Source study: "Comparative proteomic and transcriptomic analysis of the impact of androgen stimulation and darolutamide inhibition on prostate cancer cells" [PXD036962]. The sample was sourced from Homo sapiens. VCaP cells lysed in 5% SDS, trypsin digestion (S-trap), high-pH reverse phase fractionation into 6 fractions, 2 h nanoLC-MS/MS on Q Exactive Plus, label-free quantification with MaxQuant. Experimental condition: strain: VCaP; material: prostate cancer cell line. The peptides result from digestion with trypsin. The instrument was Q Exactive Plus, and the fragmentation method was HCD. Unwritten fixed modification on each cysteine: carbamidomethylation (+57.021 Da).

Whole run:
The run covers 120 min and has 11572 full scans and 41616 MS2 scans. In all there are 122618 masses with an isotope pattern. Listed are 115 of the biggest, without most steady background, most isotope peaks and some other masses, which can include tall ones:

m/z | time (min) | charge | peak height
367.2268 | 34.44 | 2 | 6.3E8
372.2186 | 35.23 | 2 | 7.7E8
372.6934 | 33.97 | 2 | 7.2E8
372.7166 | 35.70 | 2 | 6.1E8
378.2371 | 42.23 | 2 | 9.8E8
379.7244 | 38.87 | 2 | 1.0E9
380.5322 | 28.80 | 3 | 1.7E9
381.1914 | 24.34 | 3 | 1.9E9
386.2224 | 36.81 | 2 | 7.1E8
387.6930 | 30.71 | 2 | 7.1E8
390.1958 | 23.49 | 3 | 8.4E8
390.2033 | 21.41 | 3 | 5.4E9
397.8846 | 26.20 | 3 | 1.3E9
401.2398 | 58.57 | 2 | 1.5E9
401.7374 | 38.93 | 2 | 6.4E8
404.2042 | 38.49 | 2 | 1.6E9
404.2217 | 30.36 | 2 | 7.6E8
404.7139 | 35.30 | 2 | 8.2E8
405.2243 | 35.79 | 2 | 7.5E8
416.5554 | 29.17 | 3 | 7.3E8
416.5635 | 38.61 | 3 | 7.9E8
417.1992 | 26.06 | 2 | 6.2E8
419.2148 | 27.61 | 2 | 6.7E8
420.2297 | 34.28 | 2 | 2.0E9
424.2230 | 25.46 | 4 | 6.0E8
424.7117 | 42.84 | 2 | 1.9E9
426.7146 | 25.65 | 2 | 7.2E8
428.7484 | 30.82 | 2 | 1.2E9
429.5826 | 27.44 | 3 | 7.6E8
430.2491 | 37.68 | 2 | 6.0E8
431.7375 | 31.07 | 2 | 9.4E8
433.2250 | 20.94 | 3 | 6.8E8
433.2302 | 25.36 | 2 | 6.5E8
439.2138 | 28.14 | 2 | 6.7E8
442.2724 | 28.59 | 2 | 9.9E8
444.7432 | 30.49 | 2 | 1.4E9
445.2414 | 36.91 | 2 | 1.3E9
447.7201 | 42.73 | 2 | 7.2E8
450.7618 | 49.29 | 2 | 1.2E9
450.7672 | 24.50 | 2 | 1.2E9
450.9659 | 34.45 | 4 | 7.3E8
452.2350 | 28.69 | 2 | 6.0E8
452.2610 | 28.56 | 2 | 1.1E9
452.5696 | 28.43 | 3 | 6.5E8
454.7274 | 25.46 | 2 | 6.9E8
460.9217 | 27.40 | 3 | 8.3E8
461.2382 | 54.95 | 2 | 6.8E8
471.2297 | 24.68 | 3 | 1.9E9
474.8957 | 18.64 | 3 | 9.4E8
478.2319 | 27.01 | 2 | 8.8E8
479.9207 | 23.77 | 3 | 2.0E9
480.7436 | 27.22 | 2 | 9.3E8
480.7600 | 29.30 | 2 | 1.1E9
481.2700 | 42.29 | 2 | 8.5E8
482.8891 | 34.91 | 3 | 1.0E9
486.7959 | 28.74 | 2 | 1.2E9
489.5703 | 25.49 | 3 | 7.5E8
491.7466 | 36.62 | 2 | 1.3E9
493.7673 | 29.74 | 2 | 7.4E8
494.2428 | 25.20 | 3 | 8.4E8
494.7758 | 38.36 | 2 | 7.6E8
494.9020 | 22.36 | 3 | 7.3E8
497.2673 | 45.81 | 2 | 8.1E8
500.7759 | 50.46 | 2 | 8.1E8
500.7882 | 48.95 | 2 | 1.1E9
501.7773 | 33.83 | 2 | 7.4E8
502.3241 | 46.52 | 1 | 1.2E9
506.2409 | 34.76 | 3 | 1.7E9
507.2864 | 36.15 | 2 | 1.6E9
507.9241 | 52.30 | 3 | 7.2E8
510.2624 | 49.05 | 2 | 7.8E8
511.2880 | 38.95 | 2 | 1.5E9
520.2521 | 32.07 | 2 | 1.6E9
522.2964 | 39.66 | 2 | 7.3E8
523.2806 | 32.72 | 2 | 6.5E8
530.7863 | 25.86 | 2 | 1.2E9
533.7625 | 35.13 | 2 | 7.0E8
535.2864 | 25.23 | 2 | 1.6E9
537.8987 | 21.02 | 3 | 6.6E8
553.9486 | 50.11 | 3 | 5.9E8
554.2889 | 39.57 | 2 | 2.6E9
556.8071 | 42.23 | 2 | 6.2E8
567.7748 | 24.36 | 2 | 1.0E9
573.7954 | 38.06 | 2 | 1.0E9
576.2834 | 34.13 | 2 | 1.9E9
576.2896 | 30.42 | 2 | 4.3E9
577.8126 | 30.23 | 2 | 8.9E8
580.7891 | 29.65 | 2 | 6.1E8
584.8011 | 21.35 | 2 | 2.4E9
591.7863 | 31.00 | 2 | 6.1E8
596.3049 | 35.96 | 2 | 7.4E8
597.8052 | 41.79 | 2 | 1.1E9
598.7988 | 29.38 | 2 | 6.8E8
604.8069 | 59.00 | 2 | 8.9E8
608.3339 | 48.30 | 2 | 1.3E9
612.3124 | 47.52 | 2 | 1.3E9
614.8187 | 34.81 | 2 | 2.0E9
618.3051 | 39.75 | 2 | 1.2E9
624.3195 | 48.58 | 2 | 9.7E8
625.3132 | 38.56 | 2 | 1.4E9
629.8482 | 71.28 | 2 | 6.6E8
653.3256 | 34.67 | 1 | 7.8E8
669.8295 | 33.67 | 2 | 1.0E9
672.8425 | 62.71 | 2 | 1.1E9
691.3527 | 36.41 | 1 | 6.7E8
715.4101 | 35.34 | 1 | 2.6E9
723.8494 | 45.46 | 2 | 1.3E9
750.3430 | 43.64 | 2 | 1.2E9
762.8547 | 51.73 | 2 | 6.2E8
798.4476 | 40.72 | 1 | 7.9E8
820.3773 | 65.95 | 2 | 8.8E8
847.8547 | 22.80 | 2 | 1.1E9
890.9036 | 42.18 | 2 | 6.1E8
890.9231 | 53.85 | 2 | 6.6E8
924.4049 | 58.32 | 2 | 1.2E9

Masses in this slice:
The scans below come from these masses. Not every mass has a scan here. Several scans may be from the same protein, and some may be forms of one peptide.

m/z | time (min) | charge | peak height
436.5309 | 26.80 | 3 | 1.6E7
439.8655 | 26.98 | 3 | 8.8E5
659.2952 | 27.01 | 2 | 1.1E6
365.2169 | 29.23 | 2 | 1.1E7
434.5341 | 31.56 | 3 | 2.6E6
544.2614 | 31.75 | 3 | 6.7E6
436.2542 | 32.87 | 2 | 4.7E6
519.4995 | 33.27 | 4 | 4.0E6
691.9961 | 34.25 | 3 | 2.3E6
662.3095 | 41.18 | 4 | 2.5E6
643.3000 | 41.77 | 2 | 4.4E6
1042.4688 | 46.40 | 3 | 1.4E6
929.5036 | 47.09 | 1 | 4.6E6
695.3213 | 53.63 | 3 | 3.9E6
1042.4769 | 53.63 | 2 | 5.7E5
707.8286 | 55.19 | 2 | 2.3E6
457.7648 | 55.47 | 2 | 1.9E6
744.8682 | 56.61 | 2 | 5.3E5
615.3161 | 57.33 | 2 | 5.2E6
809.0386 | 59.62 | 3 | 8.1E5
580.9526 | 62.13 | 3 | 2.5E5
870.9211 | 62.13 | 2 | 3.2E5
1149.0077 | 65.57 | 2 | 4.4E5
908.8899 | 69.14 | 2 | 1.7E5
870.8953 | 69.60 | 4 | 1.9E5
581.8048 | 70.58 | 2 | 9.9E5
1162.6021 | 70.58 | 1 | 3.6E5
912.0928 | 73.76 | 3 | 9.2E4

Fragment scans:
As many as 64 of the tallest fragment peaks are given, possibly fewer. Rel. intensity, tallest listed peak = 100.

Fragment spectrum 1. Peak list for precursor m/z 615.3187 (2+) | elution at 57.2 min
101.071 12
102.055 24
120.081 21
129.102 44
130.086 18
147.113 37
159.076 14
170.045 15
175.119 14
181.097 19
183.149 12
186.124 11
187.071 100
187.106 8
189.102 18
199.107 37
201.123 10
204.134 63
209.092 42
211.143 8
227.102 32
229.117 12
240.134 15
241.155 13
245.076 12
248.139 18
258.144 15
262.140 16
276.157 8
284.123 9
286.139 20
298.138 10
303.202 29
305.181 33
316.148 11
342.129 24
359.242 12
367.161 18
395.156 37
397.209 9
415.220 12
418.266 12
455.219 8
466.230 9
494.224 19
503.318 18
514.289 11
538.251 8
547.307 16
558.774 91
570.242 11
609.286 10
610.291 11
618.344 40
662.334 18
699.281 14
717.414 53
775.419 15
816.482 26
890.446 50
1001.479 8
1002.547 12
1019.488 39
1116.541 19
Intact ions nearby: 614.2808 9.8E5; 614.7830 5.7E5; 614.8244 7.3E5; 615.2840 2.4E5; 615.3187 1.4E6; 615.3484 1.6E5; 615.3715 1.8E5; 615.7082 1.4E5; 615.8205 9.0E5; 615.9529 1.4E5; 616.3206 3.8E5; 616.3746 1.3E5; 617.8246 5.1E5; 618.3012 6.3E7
Peak identities:
- 147.113: y1 +K
- 204.134: y2 +G
- 305.181: y3 +T
- 418.266: y4 +I
- 547.307: y5 +E
- 662.334: y6 +D
- 775.419: y7 +L
- 890.446: y8 +D
- 1019.488: y9 +E
- 1116.541: y10 +P
- 558.774: y10^2
- 211.143: b2 +IP
- 129.102: y1-H2O
- 130.086: y1-NH3
- 186.124: y2-H2O
- 187.106: y2-NH3
- 1001.479: y9-H2O
- 183.149: a2
- 342.129: internal-PED
- 570.242: internal-PEDLD
- 699.281: internal-PEDLDE
- 102.055: E immonium
Assignment: IPEDLDEITGK (0.99)

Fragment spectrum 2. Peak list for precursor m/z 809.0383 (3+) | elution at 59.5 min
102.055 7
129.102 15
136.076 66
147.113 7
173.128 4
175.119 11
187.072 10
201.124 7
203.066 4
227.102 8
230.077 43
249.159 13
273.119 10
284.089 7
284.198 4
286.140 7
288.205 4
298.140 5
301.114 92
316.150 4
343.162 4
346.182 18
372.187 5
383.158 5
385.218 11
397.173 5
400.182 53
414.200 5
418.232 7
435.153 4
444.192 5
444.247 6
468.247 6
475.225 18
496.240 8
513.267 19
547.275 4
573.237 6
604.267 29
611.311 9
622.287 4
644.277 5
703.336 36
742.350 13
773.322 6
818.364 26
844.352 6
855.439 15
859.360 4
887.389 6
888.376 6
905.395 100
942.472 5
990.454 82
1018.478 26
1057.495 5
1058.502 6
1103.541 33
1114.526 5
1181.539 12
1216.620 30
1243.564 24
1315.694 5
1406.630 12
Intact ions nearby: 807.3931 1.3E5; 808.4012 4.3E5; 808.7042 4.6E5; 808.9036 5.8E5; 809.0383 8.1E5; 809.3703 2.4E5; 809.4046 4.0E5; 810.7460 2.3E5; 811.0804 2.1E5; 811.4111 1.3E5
Peak identities:
- 175.119: y1 +R
- 346.182: y3 +GN
- 475.225: y4 +E
- 604.267: y5 +E
- 703.336: y6 +V
- 818.364: y7 +D
- 905.395: y8 +S
- 1018.478: y9 +I
- 1181.539: y10 +Y
- 385.218: b4
- 611.311: b6 +PE
- 742.350: b7 +M
- 855.439: b8 +L
- 942.472: b9 +S
- 1057.495: b10 +D
- 1114.526: b11 +G
- 1243.564: b12 +E
- 622.287: b12^2
- 1406.630: b13 +Y
- 343.162: y6-H2O^2
- 887.389: y8-H2O
- 888.376: y8-NH3
- 444.192: y8-H2O^2
- 173.128: internal-LS-CO
- 187.072: internal-GE
- 201.124: internal-LS
- 203.066: internal-SD
- 227.102: internal-PE
- 298.140: internal-APE
- 301.114: internal-EGN
- 316.150: internal-LSD
- 102.055: E immonium
- 136.076: Y immonium
- 1058.502: b10+i
Assignment: KANAPEMLSDGEYISDVEEGNR selected as M+1 (0.99)

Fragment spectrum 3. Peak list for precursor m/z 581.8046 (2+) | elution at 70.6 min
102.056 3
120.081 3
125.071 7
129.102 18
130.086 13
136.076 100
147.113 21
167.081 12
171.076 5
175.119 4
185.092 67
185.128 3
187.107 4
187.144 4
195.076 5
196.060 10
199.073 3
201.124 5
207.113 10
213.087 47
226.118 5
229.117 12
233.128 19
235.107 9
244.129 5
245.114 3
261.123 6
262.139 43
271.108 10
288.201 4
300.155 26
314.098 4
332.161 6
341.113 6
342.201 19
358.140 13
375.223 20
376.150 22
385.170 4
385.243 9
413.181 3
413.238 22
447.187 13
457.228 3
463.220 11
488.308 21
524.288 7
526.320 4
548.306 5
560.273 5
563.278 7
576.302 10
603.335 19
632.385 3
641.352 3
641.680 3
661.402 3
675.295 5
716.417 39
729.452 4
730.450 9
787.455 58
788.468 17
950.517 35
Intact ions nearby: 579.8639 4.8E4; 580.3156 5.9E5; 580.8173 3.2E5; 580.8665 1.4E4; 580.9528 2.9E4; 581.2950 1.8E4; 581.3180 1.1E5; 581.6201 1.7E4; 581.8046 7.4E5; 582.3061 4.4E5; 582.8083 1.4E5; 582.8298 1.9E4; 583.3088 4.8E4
Peak identities:
- 147.113: y1 +K
- 262.139: y2 +D
- 375.223: y3 +I
- 488.308: y4 +L
- 603.335: y5 +D
- 716.417: y6 +L
- 787.455: y7 +A
- 950.517: y8 +Y
- 524.288: y9^2 +P
- 213.087: b2 +DP
- 376.150: b3 +Y
- 447.187: b4 +A
- 560.273: b5 +L
- 675.295: b6 +D
- 129.102: y1-H2O
- 130.086: y1-NH3
- 244.129: y2-H2O
- 245.114: y2-NH3
- 195.076: b2-H2O
- 358.140: b3-H2O
- 185.092: a2
- 185.128: internal-AL
- 201.124: internal-LD-CO
- 207.113: internal-YA-CO
- 229.117: internal-LD
- 233.128: internal-PY-CO
- 235.107: internal-YA
- 261.123: internal-PY
- 300.155: internal-ALD
- 332.161: internal-PYA
- 342.201: internal-LDL
- 413.238: internal-ALDL
- 457.228: internal-DLID
- 463.220: internal-YALD
- 136.076: Y immonium
Assignment: DPYALDLIDK (0.99)

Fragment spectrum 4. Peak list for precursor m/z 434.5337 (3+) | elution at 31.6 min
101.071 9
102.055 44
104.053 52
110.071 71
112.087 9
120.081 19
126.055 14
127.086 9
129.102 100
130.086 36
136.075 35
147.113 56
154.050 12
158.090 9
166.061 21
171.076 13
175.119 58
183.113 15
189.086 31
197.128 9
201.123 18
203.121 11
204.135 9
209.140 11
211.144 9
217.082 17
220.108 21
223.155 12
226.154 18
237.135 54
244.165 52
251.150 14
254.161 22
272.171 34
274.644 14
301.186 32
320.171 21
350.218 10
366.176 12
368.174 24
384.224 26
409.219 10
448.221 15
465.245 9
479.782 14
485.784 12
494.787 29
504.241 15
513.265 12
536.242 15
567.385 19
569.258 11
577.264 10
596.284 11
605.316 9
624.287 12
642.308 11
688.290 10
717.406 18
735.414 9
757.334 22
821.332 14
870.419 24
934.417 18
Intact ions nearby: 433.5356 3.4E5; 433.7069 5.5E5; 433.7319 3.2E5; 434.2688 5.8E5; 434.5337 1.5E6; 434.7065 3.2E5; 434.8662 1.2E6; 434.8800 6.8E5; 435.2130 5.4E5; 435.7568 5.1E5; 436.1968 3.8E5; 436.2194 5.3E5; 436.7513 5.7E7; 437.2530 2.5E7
Peak identities:
- 147.113: y1 +K
- 244.165: y2 +P
- 301.186: y3 +G
- 448.221: y4 +M(ox)
- 577.264: y5 +E
- 821.332: y7 +DE
- 934.417: y8 +I
- 536.242: y9^2 +H
- 368.174: b3 +MVH
- 596.284: b5 +ID
- 129.102: y1-H2O
- 130.086: y1-NH3
- 226.154: y2-H2O
- 384.224: y4-CH4SO
- 513.265: y5-CH4SO
- 642.308: y6-CH4SO
- 688.290: y6-H2O
- 757.334: y7-CH4SO
- 870.419: y8-CH4SO
- 504.241: y9-CH4SO^2
- 203.121: a2
- 350.218: internal-VHI
- 366.176: internal-HID
- 465.245: internal-VHID
- 102.055: E immonium
- 104.053: M immonium
- 110.071: H immonium
Assignment: MVHIDEEM(ox)GPK (0.99)

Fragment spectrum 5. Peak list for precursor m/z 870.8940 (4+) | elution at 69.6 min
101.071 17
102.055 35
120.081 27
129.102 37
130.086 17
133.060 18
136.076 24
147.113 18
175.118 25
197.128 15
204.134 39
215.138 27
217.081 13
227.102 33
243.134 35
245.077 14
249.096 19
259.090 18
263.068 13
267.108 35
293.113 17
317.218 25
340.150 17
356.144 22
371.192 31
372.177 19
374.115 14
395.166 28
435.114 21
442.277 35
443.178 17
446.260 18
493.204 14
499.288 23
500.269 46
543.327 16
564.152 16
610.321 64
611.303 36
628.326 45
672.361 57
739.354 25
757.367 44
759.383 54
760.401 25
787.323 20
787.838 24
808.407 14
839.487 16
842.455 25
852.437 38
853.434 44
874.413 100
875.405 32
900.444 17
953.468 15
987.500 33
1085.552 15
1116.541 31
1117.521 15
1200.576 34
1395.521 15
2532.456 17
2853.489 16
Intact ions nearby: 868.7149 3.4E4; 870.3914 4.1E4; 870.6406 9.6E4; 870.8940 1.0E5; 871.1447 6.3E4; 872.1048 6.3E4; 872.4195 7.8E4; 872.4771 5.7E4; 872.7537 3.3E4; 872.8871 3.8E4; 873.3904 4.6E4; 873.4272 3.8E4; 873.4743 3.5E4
Peak identities:
- 147.113: y1 +K
- 204.134: y2 +G
- 317.218: y3 +L
- 446.260: y4 +E
- 672.361: y6 +PE
- 759.383: y7 +S
- 874.413: y8 +D
- 987.500: y9 +L
- 1116.541: y10 +E
- 267.108: b2 +EH
- 395.166: b3 +Q
- 787.838: b13^2
- 129.102: y1-H2O
- 130.086: y1-NH3
- 371.192: y7-H2O^2
- 249.096: b2-H2O
- 102.055: a1
- 356.144: internal-PEE
- 372.177: internal-EEL
- 443.178: internal-SPEE
- 101.071: Q immonium
- 120.081: F immonium
Assignment: EHQFDSKN(deam)EDLTELLNGM(ox)DEELDSPEELGK selected as M+2 (0.40) / EHQFDSKNEDLTELLNGM(ox)DEELDSPEELGK selected as M+3 (0.25) / EHQFDSKNEDLTELLN(deam)GM(ox)DEELDSPEELGK selected as M+2 (0.20)
A deamidated peptide is hard to tell from a heavier isotope of the unmodified one.

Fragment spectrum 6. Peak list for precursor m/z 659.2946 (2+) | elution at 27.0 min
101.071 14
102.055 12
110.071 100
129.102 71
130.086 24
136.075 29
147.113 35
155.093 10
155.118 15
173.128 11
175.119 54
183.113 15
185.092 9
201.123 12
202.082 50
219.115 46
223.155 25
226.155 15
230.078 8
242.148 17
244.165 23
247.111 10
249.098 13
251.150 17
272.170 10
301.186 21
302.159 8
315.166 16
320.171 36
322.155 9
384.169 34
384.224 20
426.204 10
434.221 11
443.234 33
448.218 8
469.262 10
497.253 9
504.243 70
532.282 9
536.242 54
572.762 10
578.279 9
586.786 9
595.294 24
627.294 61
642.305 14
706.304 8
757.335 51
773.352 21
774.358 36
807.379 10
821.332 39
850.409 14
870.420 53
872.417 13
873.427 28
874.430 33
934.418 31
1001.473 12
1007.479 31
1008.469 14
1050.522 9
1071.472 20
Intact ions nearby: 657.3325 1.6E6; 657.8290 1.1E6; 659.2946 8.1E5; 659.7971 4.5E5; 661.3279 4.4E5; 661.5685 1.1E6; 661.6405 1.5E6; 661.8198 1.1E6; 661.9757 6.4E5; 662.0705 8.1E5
Against scan 4, this peptide measures about 16.00 Da heavier. Recurring here: that scan's y1, y2, y3, y4, y7, y8 and y9^2. Moved by the same mass: scan 4's b3 to 384.169.
Peak identities:
- 147.113: y1 +K
- 244.165: y2 +P
- 301.186: y3 +G
- 448.218: y4 +M(ox)
- 706.304: y6 +EE
- 821.332: y7 +D
- 934.418: y8 +I
- 1071.472: y9 +H
- 536.242: y9^2
- 247.111: b2 +M(ox)V
- 384.169: b3 +H
- 497.253: b4 +I
- 129.102: y1-H2O
- 130.086: y1-NH3
- 226.155: y2-H2O
- 384.224: y4-CH4SO
- 642.305: y6-CH4SO
- 757.335: y7-CH4SO
- 870.420: y8-CH4SO
- 1007.479: y9-CH4SO
- 504.243: y9-CH4SO^2
- 183.113: b2-CH4SO
- 320.171: b3-CH4SO
- 219.115: a2
- 469.262: a4
- 627.294: prec-CH4SO^2
- 102.055: E immonium
- 110.071: H immonium
Assignment: M(ox)VHIDEEM(ox)GPK (0.99)

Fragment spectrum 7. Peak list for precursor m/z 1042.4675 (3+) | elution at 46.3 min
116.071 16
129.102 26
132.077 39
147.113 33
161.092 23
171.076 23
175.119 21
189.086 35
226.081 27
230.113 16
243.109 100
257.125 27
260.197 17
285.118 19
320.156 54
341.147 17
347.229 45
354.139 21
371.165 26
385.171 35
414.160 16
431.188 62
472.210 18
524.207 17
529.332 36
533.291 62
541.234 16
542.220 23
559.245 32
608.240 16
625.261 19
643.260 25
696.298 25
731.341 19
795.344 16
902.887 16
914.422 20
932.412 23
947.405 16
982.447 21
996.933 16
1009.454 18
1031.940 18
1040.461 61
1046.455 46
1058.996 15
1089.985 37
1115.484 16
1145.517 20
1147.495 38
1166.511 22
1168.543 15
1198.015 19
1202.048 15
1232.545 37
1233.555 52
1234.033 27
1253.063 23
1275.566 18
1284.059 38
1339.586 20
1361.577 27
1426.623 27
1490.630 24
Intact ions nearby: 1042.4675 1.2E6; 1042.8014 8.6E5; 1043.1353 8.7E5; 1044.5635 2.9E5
Peak identities:
- 147.113: y1 +K
- 260.197: y2 +L
- 347.229: y3 +S
- 533.291: y5 +GE
- 795.344: y7 +M(ox)D
- 932.412: y8 +H
- 1145.517: y10 +VN
- 1232.545: y11 +S
- 1361.577: y12 +E
- 1490.630: y13 +E
- 902.887: y16^2 +SNI
- 996.933: y18^2 +TS
- 1040.461: y19^2 +S
- 1089.985: y20^2 +V
- 1147.495: y21^2 +D
- 1198.015: y22^2 +T
- 1233.555: y23^2 +A
- 1284.059: y24^2 +T
- 189.086: b2 +ST
- 431.188: b4 +NQ
- 559.245: b5 +Q
- 731.341: b7 +TA
- 947.405: b9 +TD
- 1046.455: b10 +V
- 129.102: y1-H2O
- 914.422: y8-H2O
- 982.447: y9-CH4SO
- 1031.940: y19-NH3^2
- 1275.566: y24-NH3^2
- 1339.586: y25-NH3^2
- 171.076: b2-H2O
- 285.118: b3-H2O
- 414.160: b4-NH3
- 541.234: b5-H2O
- 542.220: b5-NH3
- 643.260: b6-NH3
- 1115.484: b11-H2O
- 161.092: a2
- 230.113: internal-QT
- 243.109: internal-NQ
- 257.125: internal-QQ
- 371.165: internal-NQQ
- 472.210: internal-TNQQ
Assignment: STNQQTATDVSTSSNIEESVNHM(ox)DGESLK (0.99)

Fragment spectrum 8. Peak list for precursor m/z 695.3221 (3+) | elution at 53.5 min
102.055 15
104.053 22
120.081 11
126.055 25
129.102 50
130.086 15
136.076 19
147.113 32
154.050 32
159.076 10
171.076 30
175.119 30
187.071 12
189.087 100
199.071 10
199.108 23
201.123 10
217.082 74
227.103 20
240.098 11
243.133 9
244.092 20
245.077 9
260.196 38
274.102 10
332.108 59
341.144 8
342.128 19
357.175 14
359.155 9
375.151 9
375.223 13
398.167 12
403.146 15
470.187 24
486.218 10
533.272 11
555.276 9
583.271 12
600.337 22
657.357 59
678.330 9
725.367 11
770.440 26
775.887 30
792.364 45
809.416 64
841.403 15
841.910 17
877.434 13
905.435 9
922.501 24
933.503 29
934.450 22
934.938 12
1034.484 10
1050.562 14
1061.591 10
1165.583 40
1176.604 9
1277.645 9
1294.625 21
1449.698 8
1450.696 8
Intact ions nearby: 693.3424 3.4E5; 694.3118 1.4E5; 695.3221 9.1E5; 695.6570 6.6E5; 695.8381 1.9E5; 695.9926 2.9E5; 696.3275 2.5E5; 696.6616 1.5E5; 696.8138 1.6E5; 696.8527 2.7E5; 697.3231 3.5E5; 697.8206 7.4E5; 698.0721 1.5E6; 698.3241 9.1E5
Peak identities:
- 147.113: y1 +K
- 260.196: y2 +L
- 375.223: y3 +D
- 600.337: y5 +PQ
- 657.357: y6 +G
- 770.440: y7 +L
- 933.503: y8 +Y
- 1061.591: y9 +K
- 725.367: y13^2
- 775.887: y14^2 +T
- 841.403: y15^2 +M
- 217.082: b2 +SE
- 332.108: b3 +D
- 403.146: b4 +A
- 129.102: y1-H2O
- 130.086: y1-NH3
- 199.071: b2-H2O
- 189.087: a2
- 375.151: a4
- 159.076: internal-TG
- 187.071: internal-DA
- 245.077: internal-ED
- 274.102: internal-TGD
- 341.144: internal-PQD
- 398.167: internal-GPQD
- 102.055: E immonium
- 104.053: M immonium
- 136.076: Y immonium
- 841.910: y15^2+i
Assignment: SEDAMTGDTDKYLGPQDLK (0.99)
Probable co-eluting peptide: NELEIPGQYDGR/2 at m/z 695.83, with y1 175.119, b2 244.092, b3 357.175, b4 486.218, y7 792.364, y9 1034.484

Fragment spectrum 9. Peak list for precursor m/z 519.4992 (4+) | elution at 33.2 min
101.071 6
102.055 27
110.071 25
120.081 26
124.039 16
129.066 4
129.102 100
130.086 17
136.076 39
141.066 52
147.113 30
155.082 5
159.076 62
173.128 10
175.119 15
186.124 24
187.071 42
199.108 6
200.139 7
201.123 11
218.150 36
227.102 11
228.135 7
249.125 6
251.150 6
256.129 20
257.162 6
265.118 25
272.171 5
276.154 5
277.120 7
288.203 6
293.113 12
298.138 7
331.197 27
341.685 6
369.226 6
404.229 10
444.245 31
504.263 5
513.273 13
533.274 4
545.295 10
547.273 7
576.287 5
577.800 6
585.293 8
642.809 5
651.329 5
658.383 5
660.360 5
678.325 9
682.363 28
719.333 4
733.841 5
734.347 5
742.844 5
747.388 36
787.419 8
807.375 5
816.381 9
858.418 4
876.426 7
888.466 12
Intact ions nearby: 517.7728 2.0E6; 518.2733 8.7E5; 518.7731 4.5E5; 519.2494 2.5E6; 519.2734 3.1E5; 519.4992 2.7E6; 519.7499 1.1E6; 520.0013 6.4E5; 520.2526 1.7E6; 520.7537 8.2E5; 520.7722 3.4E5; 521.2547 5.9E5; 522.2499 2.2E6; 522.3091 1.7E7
Peak identities:
- 147.113: y1 +K
- 218.150: y2 +A
- 444.245: y4 +PE
- 545.295: y5 +T
- 658.383: y6 +I
- 787.419: y7 +E
- 888.466: y8 +T
- 585.293: y11^2 +GSH
- 642.809: y12^2 +N(deam)
- 678.325: y13^2 +A
- 742.844: y14^2 +E
- 816.381: y15^2 +F
- 187.071: b2 +GE
- 719.333: b7
- 129.102: y1-H2O
- 130.086: y1-NH3
- 200.139: y2-H2O
- 201.123: y2-NH3
- 504.263: y9-H2O^2
- 576.287: y11-H2O^2
- 733.841: y14-H2O^2
- 807.375: y15-H2O^2
- 159.076: a2
- 101.071: internal-AG-CO
- 129.066: internal-AG
- 186.124: internal-GK
- 199.108: internal-TP
- 227.102: internal-PE
- 249.125: internal-FE-CO
- 257.162: internal-AGK
- 277.120: internal-FE
- 298.138: internal-PEA
- 404.229: internal-AGKF
- 102.055: E immonium
- 110.071: H immonium
- 120.081: F immonium
- 734.347: y14-H2O^2+i
Assignment: GEAGKFEAN(deam)GSHTEITPEAK selected as M+1 (0.90)

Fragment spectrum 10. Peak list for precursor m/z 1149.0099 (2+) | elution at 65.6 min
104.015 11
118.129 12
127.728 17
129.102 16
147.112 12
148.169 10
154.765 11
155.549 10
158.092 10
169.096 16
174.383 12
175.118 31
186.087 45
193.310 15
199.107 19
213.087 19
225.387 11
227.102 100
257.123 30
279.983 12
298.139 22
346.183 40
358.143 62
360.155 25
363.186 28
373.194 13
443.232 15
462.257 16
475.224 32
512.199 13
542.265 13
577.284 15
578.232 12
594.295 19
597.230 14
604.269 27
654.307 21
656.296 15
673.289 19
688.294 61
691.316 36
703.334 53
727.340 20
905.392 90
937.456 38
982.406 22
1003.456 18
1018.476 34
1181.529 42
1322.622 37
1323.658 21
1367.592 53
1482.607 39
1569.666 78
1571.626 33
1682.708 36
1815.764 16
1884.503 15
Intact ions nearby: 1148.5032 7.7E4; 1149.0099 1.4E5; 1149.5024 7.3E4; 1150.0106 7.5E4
Peak identities:
- 175.118: y1 +R
- 346.183: y3 +GN
- 475.224: y4 +E
- 604.269: y5 +E
- 703.334: y6 +V
- 905.392: y8 +SD
- 1018.476: y9 +I
- 1181.529: y10 +Y
- 1367.592: y12 +GE
- 1569.666: y14 +SD
- 186.087: b2 +AN
- 257.123: b3 +A
- 727.340: b7
- 597.230: b6-NH3
- 158.092: a2
- 169.096: internal-AP
- 199.107: internal-PE-CO
- 227.102: internal-PE
- 298.139: internal-APE
- 358.143: internal-PEM
Assignment: ANAPEMLSDGEYISDVEEGNR selected as M+1 (0.99)

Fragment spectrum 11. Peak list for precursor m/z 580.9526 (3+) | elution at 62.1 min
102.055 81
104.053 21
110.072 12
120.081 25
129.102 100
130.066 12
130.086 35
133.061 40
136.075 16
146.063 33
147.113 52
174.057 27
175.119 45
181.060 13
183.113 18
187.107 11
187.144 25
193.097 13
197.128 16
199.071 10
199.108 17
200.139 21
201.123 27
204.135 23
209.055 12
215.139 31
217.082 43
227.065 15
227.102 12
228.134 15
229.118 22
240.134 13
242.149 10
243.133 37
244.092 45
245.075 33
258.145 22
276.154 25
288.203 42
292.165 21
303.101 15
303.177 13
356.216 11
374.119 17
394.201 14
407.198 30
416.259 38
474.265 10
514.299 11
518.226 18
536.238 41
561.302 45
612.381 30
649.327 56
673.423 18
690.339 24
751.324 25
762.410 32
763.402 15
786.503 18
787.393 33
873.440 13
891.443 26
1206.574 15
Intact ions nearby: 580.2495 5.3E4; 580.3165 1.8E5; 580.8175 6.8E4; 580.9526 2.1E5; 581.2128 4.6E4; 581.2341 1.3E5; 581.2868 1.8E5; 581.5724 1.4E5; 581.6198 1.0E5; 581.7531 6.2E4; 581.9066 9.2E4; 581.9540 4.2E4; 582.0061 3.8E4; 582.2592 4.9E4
Peak identities:
- 147.113: y1 +K
- 276.154: y2 +E
- 407.198: y3 +M
- 536.238: y4 +E
- 649.327: y5 +L
- 762.410: y6 +L
- 891.443: y7 +E
- 1206.574: y10 +SEV
- 244.092: b2 +DQ
- 751.324: b6
- 129.102: y1-H2O
- 130.086: y1-NH3
- 258.145: y2-H2O
- 130.066: y2-NH3^2
- 873.440: y7-H2O
- 227.065: b2-NH3
- 518.226: b4-NH3
- 356.216: internal-ELL
- 102.055: E immonium
- 104.053: M immonium
- 136.075: Y immonium
Assignment: DQYKSEVELLEMEK (0.99)

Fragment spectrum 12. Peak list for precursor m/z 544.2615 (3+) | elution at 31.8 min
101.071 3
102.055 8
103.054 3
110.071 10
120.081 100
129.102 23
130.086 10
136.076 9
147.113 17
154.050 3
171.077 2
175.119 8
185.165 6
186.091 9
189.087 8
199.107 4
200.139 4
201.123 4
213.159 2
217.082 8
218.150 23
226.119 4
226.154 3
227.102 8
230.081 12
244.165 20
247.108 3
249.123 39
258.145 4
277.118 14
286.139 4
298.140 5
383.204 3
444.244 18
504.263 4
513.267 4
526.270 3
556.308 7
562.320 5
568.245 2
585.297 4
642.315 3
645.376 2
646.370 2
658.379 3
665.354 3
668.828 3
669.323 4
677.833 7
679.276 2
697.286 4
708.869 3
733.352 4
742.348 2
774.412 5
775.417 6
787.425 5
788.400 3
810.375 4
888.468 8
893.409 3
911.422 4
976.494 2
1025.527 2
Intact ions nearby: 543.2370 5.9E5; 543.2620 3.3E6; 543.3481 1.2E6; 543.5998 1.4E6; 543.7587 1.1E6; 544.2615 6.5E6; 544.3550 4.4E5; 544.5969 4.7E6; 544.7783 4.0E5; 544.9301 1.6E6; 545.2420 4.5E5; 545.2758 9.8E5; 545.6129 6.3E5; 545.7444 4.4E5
Peak identities:
- 147.113: y1 +K
- 218.150: y2 +A
- 444.244: y4 +PE
- 658.379: y6 +IT
- 787.425: y7 +E
- 888.468: y8 +T
- 1025.527: y9 +H
- 513.267: y9^2
- 585.297: y11^2 +GS
- 642.315: y12^2 +N
- 677.833: y13^2 +A
- 742.348: y14^2 +E
- 277.118: b2 +FE
- 129.102: y1-H2O
- 130.086: y1-NH3
- 200.139: y2-H2O
- 201.123: y2-NH3
- 504.263: y9-H2O^2
- 668.828: y13-H2O^2
- 669.323: y13-NH3^2
- 733.352: y14-H2O^2
- 249.123: a2
- 199.107: internal-TP
- 227.102: internal-PE
- 298.140: internal-PEA
- 102.055: E immonium
- 110.071: H immonium
- 120.081: F immonium
Assignment: FEANGSHTEITPEAK (0.99)

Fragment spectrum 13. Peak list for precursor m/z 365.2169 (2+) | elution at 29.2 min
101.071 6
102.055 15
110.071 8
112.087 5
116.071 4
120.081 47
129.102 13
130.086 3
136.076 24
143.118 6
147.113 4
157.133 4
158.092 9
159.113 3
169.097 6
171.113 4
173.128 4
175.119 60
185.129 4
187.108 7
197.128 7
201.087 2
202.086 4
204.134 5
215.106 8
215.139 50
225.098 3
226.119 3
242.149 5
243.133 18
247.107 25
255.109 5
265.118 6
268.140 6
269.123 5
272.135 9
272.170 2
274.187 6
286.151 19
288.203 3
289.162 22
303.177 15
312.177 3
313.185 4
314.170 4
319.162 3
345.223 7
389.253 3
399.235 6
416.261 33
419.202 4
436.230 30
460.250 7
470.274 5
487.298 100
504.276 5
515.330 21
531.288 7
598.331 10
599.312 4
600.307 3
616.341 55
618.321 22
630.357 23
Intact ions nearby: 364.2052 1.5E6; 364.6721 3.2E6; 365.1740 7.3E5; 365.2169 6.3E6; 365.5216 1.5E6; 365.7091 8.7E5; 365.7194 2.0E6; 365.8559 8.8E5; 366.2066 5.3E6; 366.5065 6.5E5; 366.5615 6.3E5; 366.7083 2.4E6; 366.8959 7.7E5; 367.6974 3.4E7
Peak identities:
- 175.119: y1 +R
- 345.223: y3 +LG
- 416.261: y4 +A
- 487.298: y5 +A
- 616.341: y6 +E
- 243.133: b2 +LE
- 314.170: b3 +A
- 158.092: y1-NH3
- 399.235: y4-NH3
- 470.274: y5-NH3
- 598.331: y6-H2O
- 599.312: y6-NH3
- 215.139: a2
- 143.118: internal-LG-CO
- 157.133: internal-AL-CO
- 171.113: internal-LG
- 185.129: internal-AL
- 201.087: internal-EA
- 242.149: internal-ALG
- 313.185: internal-AALG
- 102.055: E immonium
- 112.087: R-NH3 immonium
Assignment: LEAALGR (0.95)

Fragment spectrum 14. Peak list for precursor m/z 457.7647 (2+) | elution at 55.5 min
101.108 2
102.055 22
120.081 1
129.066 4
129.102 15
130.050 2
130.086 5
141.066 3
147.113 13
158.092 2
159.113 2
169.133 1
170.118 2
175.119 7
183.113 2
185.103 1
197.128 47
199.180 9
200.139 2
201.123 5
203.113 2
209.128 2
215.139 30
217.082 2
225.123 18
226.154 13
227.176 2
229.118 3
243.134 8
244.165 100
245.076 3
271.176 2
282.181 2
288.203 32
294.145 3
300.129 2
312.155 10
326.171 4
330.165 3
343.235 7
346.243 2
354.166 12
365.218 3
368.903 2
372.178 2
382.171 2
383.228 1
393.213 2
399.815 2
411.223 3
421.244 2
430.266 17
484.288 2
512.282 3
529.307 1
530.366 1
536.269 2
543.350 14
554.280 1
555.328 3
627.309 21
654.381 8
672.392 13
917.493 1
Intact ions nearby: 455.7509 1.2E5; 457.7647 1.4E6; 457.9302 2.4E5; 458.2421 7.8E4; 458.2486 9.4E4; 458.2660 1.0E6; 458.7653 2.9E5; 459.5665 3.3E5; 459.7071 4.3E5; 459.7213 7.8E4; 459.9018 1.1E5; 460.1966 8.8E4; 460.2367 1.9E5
Peak identities:
- 147.113: y1 +K
- 244.165: y2 +P
- 343.235: y3 +V
- 430.266: y4 +S
- 543.350: y5 +L
- 672.392: y6 +E
- 243.134: b2 +EL
- 372.178: b3 +E
- 129.102: y1-H2O
- 130.086: y1-NH3
- 226.154: y2-H2O
- 654.381: y6-H2O
- 225.123: b2-H2O
- 354.166: b3-H2O
- 554.280: b5-H2O
- 102.055: a1
- 215.139: a2
- 169.133: internal-VP-CO
- 183.113: internal-LS-H2O
- 197.128: internal-VP
- 201.123: internal-LS
- 312.155: internal-ELS-H2O
- 330.165: internal-ELS
- 101.108: K immonium
Assignment: ELELSVPK (0.99)

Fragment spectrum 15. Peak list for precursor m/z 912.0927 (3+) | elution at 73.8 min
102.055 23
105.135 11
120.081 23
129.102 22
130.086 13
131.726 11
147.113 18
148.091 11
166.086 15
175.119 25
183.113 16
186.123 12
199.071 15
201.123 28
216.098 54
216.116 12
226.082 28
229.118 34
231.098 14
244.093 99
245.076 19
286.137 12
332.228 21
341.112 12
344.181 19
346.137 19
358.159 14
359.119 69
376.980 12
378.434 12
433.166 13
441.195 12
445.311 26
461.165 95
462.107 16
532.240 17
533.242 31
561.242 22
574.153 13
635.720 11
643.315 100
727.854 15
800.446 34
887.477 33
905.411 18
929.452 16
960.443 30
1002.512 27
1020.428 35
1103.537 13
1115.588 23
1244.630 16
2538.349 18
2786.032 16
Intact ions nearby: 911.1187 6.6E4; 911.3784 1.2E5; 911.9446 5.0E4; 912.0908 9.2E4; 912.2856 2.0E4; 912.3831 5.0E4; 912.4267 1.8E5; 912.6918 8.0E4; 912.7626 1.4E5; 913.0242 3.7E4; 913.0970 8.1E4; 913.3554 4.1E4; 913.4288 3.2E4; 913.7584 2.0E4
Peak identities:
- 147.113: y1 +K
- 332.228: y3 +GK
- 445.311: y4 +L
- 800.446: y7 +PEE
- 887.477: y8 +S
- 1002.512: y9 +D
- 1115.588: y10 +L
- 1244.630: y11 +E
- 960.443: y17^2
- 244.093: b2 +NE
- 359.119: b3 +D
- 129.102: y1-H2O
- 130.086: y1-NH3
- 226.082: b2-H2O
- 216.098: a2
- 344.181: internal-LTE
- 358.159: internal-EDL
- 102.055: E immonium
Assignment: NEDLTELLNGM(ox)DEELDSPEELGKK (0.90)

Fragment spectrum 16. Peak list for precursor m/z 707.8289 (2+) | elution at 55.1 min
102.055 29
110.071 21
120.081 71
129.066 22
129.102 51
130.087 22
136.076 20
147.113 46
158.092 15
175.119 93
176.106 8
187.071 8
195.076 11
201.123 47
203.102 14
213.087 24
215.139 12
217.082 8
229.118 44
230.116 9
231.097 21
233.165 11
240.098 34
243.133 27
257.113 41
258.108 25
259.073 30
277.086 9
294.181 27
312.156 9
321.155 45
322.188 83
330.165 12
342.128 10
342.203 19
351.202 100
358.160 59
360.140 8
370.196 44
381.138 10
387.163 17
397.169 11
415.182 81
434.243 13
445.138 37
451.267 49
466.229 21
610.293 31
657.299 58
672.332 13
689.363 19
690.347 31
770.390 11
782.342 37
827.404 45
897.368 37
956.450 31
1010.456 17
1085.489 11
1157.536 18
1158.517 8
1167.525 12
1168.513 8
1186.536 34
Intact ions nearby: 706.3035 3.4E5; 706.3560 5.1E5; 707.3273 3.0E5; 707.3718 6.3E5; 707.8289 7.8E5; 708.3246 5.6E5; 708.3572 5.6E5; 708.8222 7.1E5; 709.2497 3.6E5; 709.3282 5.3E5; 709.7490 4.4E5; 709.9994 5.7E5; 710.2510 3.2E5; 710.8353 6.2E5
Peak identities:
- 175.119: y1 +R
- 322.188: y2 +F
- 657.299: y5 +GYD
- 770.390: y6 +I
- 827.404: y7 +G
- 956.450: y8 +E
- 1085.489: y9 +E
- 1186.536: y10 +T
- 229.118: b2 +VE
- 330.165: b3 +T
- 158.092: y1-NH3
- 312.156: b3-H2O
- 201.123: a2
- 342.128: internal-ETE-H2O
- 360.140: internal-ETE
- 102.055: E immonium
- 120.081: F immonium
- 136.076: Y immonium
Assignment: VETEEGIGYDFR (0.99)

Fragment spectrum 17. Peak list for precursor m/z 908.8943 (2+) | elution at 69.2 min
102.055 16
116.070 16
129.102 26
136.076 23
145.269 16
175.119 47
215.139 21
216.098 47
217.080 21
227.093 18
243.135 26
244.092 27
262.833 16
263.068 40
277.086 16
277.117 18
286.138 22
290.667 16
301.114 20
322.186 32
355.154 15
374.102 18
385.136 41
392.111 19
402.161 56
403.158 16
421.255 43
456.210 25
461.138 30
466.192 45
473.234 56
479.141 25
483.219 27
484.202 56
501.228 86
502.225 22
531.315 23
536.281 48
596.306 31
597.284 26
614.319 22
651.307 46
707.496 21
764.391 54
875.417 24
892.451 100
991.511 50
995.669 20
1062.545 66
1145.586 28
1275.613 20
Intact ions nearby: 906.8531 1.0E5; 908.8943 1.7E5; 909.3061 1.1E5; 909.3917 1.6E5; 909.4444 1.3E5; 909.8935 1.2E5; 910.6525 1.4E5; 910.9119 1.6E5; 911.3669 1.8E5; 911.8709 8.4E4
Peak identities:
- 175.119: y1 +R
- 322.186: y2 +F
- 421.255: y3 +V
- 536.281: y4 +D
- 651.307: y5 +D
- 764.391: y6 +L
- 892.451: y7 +Q
- 991.511: y8 +V
- 1062.545: y9 +A
- 217.080: b2 +SE
- 479.141: b4 +M(ox)D
- 875.417: y7-NH3
- 1145.586: y10-CH4SO
- 461.138: b4-H2O
- 374.102: internal-EM(ox)D-H2O
- 392.111: internal-EM(ox)D
- 102.055: E immonium
Assignment: SEM(ox)DEM(ox)AVQLDDVFR (0.99)

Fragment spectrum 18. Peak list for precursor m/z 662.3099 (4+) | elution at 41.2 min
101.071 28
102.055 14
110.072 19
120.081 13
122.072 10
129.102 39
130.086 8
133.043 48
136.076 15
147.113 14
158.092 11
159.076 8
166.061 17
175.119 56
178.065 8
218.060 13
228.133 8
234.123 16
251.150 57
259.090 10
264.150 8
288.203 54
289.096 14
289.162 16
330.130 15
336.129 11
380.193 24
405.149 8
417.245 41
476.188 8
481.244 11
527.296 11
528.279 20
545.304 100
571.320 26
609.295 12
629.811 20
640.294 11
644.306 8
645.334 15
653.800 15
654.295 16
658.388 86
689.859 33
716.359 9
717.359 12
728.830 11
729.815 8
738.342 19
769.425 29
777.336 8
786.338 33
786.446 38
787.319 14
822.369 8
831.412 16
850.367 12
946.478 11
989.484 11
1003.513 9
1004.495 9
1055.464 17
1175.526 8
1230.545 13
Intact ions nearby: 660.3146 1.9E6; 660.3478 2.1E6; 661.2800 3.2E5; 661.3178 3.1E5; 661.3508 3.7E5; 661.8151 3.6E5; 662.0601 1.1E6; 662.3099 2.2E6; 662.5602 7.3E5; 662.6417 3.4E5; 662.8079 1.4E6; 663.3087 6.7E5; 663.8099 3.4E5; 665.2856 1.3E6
Peak identities:
- 175.119: y1 +R
- 288.203: y2 +L
- 417.245: y3 +E
- 545.304: y4 +Q
- 658.388: y5 +L
- 786.446: y6 +Q
- 946.478: y7 +C
- 251.150: b2 +IH
- 380.193: b3 +E
- 481.244: b4 +T
- 609.295: b5 +Q
- 738.342: b6 +E
- 1055.464: b9 +TTD
- 728.830: b13^2
- 786.338: b14^2 +D
- 850.367: b16^2 +AG
- 158.092: y1-NH3
- 527.296: y4-H2O
- 528.279: y4-NH3
- 264.150: y4-H2O^2
- 769.425: y6-NH3
- 822.369: b7-NH3
- 777.336: b14-H2O^2
- 159.076: internal-SA
- 218.060: internal-GC
- 289.096: internal-CQ
- 101.071: Q immonium
- 102.055: E immonium
- 110.072: H immonium
- 133.043: C(cam) immonium
Assignment: IHETQETTDKSADDAGCQLQELR selected as M+1 (0.99)

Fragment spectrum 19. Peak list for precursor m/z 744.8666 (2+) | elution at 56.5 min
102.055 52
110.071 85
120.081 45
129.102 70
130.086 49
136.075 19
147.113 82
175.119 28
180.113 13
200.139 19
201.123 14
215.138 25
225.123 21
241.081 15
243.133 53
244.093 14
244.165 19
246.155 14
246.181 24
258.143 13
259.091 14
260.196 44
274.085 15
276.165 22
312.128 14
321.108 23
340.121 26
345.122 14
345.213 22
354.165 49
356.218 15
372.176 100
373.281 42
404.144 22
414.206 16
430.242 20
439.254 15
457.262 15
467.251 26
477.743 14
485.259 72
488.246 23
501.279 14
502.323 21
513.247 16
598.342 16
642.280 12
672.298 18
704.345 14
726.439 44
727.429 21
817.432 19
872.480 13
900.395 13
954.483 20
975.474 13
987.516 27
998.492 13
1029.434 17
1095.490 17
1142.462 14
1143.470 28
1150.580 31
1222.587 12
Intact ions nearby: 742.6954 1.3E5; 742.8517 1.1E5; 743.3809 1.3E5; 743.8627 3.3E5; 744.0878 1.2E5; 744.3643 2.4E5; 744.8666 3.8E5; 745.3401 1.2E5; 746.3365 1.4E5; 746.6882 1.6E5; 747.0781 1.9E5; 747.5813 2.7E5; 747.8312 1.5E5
Peak identities:
- 147.113: y1 +K
- 345.213: y3 +PT
- 704.345: y6 +TEE
- 817.432: y7 +L
- 954.483: y8 +H
- 477.743: y8^2
- 321.108: b2 +(fo)-YE
- 672.298: b5 +TIH
- 129.102: y1-H2O
- 130.086: y1-NH3
- 404.144: b3-H2O
- 102.055: E immonium
- 110.071: H immonium
- 136.075: Y immonium
Assignment: (fo)-YETIHLTEEPTK (0.85)

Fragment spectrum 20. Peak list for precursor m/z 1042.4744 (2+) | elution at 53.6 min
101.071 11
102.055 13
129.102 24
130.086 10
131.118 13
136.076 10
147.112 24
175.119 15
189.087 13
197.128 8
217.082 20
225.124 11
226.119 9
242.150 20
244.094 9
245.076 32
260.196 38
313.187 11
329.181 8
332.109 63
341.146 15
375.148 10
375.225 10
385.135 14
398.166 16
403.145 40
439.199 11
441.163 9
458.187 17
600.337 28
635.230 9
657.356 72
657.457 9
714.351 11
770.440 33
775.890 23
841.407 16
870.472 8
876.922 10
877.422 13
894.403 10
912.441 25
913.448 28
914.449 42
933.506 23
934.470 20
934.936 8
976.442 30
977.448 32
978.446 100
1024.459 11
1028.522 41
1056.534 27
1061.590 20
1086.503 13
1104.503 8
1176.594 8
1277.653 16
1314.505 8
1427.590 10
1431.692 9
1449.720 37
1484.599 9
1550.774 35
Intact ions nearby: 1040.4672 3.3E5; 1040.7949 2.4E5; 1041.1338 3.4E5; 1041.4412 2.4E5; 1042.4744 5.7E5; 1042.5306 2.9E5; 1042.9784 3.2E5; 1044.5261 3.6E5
Same neutral mass as scan 8, at another charge and at about the same time. The peaks in common include that scan's y3, y5, y6, y7, y8, y9, y14^2 and y15^2.
Peak identities:
- 147.112: y1 +K
- 260.196: y2 +L
- 375.225: y3 +D
- 600.337: y5 +PQ
- 657.356: y6 +G
- 770.440: y7 +L
- 933.506: y8 +Y
- 1061.590: y9 +K
- 1277.653: y11 +TD
- 1449.720: y13 +GD
- 1550.774: y14 +T
- 775.890: y14^2
- 841.407: y15^2 +M
- 876.922: y16^2 +A
- 217.082: b2 +SE
- 332.109: b3 +D
- 403.145: b4 +A
- 635.230: b6 +MT
- 1314.505: b12
- 1427.590: b13 +L
- 1484.599: b14 +G
- 129.102: y1-H2O
- 130.086: y1-NH3
- 1431.692: y13-H2O
- 385.135: b4-H2O
- 189.087: a2
- 375.148: a4
- 226.119: internal-PQ
- 244.094: internal-QD
- 245.076: internal-ED
- 341.146: internal-PQD
- 398.166: internal-GPQD
- 101.071: Q immonium
- 102.055: E immonium
- 136.076: Y immonium
- 877.422: y16^2+i
Assignment: SEDAMTGDTDKYLGPQDLK (0.99)

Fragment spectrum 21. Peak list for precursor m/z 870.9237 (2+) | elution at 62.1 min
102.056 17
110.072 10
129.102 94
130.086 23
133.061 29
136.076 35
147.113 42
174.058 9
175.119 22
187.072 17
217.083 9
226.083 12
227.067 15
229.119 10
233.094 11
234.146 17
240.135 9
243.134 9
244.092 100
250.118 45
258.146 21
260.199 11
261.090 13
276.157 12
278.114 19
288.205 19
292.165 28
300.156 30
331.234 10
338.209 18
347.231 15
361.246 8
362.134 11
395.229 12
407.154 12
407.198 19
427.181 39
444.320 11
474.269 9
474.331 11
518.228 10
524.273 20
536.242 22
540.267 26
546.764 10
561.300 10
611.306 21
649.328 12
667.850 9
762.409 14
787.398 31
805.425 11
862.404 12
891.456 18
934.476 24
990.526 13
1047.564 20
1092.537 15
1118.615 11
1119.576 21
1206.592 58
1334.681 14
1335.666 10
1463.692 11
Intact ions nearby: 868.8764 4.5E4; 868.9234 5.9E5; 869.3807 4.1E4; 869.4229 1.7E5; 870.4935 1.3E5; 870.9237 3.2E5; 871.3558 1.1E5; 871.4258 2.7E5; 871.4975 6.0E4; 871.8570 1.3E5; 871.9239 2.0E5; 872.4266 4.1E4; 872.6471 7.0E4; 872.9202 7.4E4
The same neutral mass as scan 11, at another charge and at about the same time. Recurring here: scan 11's y1, y2, y3, y4, y5, y6, y7 and y10.
Peak identities:
- 147.113: y1 +K
- 276.157: y2 +E
- 407.198: y3 +M
- 536.242: y4 +E
- 649.328: y5 +L
- 762.409: y6 +L
- 891.456: y7 +E
- 990.526: y8 +V
- 1119.576: y9 +E
- 1206.592: y10 +S
- 1334.681: y11 +K
- 667.850: y11^2
- 244.092: b2 +DQ
- 407.154: b3 +Y
- 1092.537: b9
- 546.764: b9^2
- 129.102: y1-H2O
- 130.086: y1-NH3
- 258.146: y2-H2O
- 226.083: b2-H2O
- 227.067: b2-NH3
- 518.228: b4-NH3
- 862.404: prec-NH3^2
- 217.083: internal-SE
- 229.119: internal-EV
- 243.134: internal-EL
- 261.090: internal-EM
- 292.165: internal-YK
- 102.056: E immonium
- 136.076: Y immonium
Assignment: DQYKSEVELLEMEK (0.99)

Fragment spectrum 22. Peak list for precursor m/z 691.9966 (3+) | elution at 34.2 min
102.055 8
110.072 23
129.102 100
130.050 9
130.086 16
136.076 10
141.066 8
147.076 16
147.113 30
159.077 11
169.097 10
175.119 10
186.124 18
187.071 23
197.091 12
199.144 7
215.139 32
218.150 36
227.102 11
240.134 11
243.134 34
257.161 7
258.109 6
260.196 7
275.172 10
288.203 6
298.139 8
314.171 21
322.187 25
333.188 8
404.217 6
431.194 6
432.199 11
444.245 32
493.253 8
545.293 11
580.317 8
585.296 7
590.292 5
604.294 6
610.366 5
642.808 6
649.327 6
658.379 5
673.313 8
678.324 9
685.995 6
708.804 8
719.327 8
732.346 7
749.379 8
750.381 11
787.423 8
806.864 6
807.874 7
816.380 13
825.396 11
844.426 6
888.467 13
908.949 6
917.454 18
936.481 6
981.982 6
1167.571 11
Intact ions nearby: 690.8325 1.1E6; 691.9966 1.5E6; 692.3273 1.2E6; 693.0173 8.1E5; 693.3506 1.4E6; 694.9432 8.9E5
Compared with scan 12, this peptide measures about 443.21 Da heavier. The peaks in common include scan 12's y1, y2, y4, y6, y7, y8 and y11^2.
Peak identities:
- 147.113: y1 +K
- 218.150: y2 +A
- 444.245: y4 +PE
- 545.293: y5 +T
- 658.379: y6 +I
- 787.423: y7 +E
- 888.467: y8 +T
- 585.296: y11^2 +GSH
- 642.808: y12^2 +N(deam)
- 678.324: y13^2 +A
- 816.380: y15^2 +FE
- 187.071: b2 +GE
- 258.109: b3 +A
- 590.292: b6 +GKF
- 708.804: b14^2
- 129.102: y1-H2O
- 130.086: y1-NH3
- 807.874: y15-NH3^2
- 806.864: b16-H2O^2
- 159.077: a2
- 685.995: prec-H2O^3
- 257.161: internal-AGK
- 298.139: internal-PEA
- 102.055: E immonium
- 110.072: H immonium
Assignment: GEAGKFEAN(deam)GSHTEITPEAK (0.98)

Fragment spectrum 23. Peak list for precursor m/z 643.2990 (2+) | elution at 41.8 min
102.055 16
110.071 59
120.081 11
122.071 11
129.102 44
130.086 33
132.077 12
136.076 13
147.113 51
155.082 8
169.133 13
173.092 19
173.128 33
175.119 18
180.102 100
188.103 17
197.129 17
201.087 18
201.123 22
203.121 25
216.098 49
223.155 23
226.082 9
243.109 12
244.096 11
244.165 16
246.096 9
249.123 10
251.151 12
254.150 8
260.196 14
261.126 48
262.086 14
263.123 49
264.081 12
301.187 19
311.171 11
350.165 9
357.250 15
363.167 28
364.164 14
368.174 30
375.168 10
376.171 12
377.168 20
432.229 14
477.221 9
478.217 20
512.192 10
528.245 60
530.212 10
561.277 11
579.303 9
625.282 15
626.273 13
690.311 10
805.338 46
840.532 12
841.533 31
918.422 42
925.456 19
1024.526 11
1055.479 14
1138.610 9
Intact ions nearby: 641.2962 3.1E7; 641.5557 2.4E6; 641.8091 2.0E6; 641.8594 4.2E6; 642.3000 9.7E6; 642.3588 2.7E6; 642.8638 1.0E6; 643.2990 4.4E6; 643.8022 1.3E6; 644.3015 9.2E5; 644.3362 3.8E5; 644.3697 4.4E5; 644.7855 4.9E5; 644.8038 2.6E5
Compared with scan 4, the neutral mass is about 16.00 Da lighter. The peaks in common include that scan's b3, y1, y2 and y3. Shifted by that mass, divided by the ion's charge: that scan's y4 to 432.229, y7 to 805.338, y8 to 918.422, y9^2 to 528.245.
Peak identities:
- 147.113: y1 +K
- 244.165: y2 +P
- 301.187: y3 +G
- 432.229: y4 +M
- 690.311: y6 +EE
- 805.338: y7 +D
- 918.422: y8 +I
- 1055.479: y9 +H
- 528.245: y9^2
- 368.174: b3 +MVH
- 363.167: b6^2 +IDE
- 129.102: y1-H2O
- 130.086: y1-NH3
- 350.165: b3-H2O
- 203.121: a2
- 102.055: E immonium
- 110.071: H immonium
Assignment: MVHIDEEMGPK (0.99)

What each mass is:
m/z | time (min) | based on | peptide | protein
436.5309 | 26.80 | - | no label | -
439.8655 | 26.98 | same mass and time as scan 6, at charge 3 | M(ox)VHIDEEM(ox)GPK | ADNP
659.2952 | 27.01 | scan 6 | M(ox)VHIDEEM(ox)GPK | ADNP
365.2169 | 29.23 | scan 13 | LEAALGR | NBEAL2
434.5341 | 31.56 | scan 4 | MVHIDEEM(ox)GPK | ADNP
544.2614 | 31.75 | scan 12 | FEANGSHTEITPEAK | ANK3
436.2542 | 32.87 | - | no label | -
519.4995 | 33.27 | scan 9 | GEAGKFEAN(deam)GSHTEITPEAK selected as M+1 | ANK3
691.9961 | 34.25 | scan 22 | GEAGKFEAN(deam)GSHTEITPEAK | ANK3
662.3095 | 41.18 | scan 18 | IHETQETTDKSADDAGCQLQELR selected as M+1 | MORC3
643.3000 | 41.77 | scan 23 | MVHIDEEMGPK | ADNP
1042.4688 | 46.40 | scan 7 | STNQQTATDVSTSSNIEESVNHM(ox)DGESLK | MORC3
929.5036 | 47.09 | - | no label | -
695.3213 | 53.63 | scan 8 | SEDAMTGDTDKYLGPQDLK | a variant or close relative of ANK3
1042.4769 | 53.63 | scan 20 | SEDAMTGDTDKYLGPQDLK | a variant or close relative of ANK3
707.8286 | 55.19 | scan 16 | VETEEGIGYDFR | NBEAL2
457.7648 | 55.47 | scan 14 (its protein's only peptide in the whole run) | ELELSVPK | SETD1B (rests on one peptide)
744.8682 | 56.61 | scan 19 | (fo)-YETIHLTEEPTK | ADNP
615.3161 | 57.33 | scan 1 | IPEDLDEITGK | MORC3
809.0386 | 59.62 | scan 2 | KANAPEMLSDGEYISDVEEGNR selected as M+1 | a variant or close relative of ANK3
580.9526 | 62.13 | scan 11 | DQYKSEVELLEMEK | MORC3
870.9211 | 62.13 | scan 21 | DQYKSEVELLEMEK | MORC3
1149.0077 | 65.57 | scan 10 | ANAPEMLSDGEYISDVEEGNR selected as M+1 | a variant or close relative of ANK3
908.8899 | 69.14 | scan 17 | SEM(ox)DEM(ox)AVQLDDVFR | MORC3
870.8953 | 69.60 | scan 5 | EHQFDSKN(deam)EDLTELLNGM(ox)DEELDSPEELGK selected as M+2 (uncertain) | ANK3
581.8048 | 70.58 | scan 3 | DPYALDLIDK | CDK9
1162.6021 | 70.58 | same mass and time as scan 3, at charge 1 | DPYALDLIDK | CDK9
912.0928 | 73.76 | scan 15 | NEDLTELLNGM(ox)DEELDSPEELGKK | ANK3

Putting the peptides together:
- Scans 1, 7, 11, 17, 18 and 21: 5 peptides of MORC family CW-type zinc finger protein 3 (MORC3, Q14149). These scans cover residues 221-231, 678-700, 807-821, 831-844 and 863-891 of its 939 residues.
- Scans 2, 5, 8, 9, 10, 12, 15, 20 and 22: 7 peptides of Ankyrin-3 (ANK3, Q12955) or of its close relatives.
- Scans 4, 6, 19 and 23: 2 peptides of Activity-dependent neuroprotector homeobox protein (ADNP, Q9H2P0). These scans cover residues 533-543 and 936-947 of its 1102 residues.
- Scans 13 and 16: 2 peptides of Neurobeachin-like protein 2 (NBEAL2, Q6ZNJ1). These scans cover residues 1625-1631 and 1956-1967 of its 2754 residues.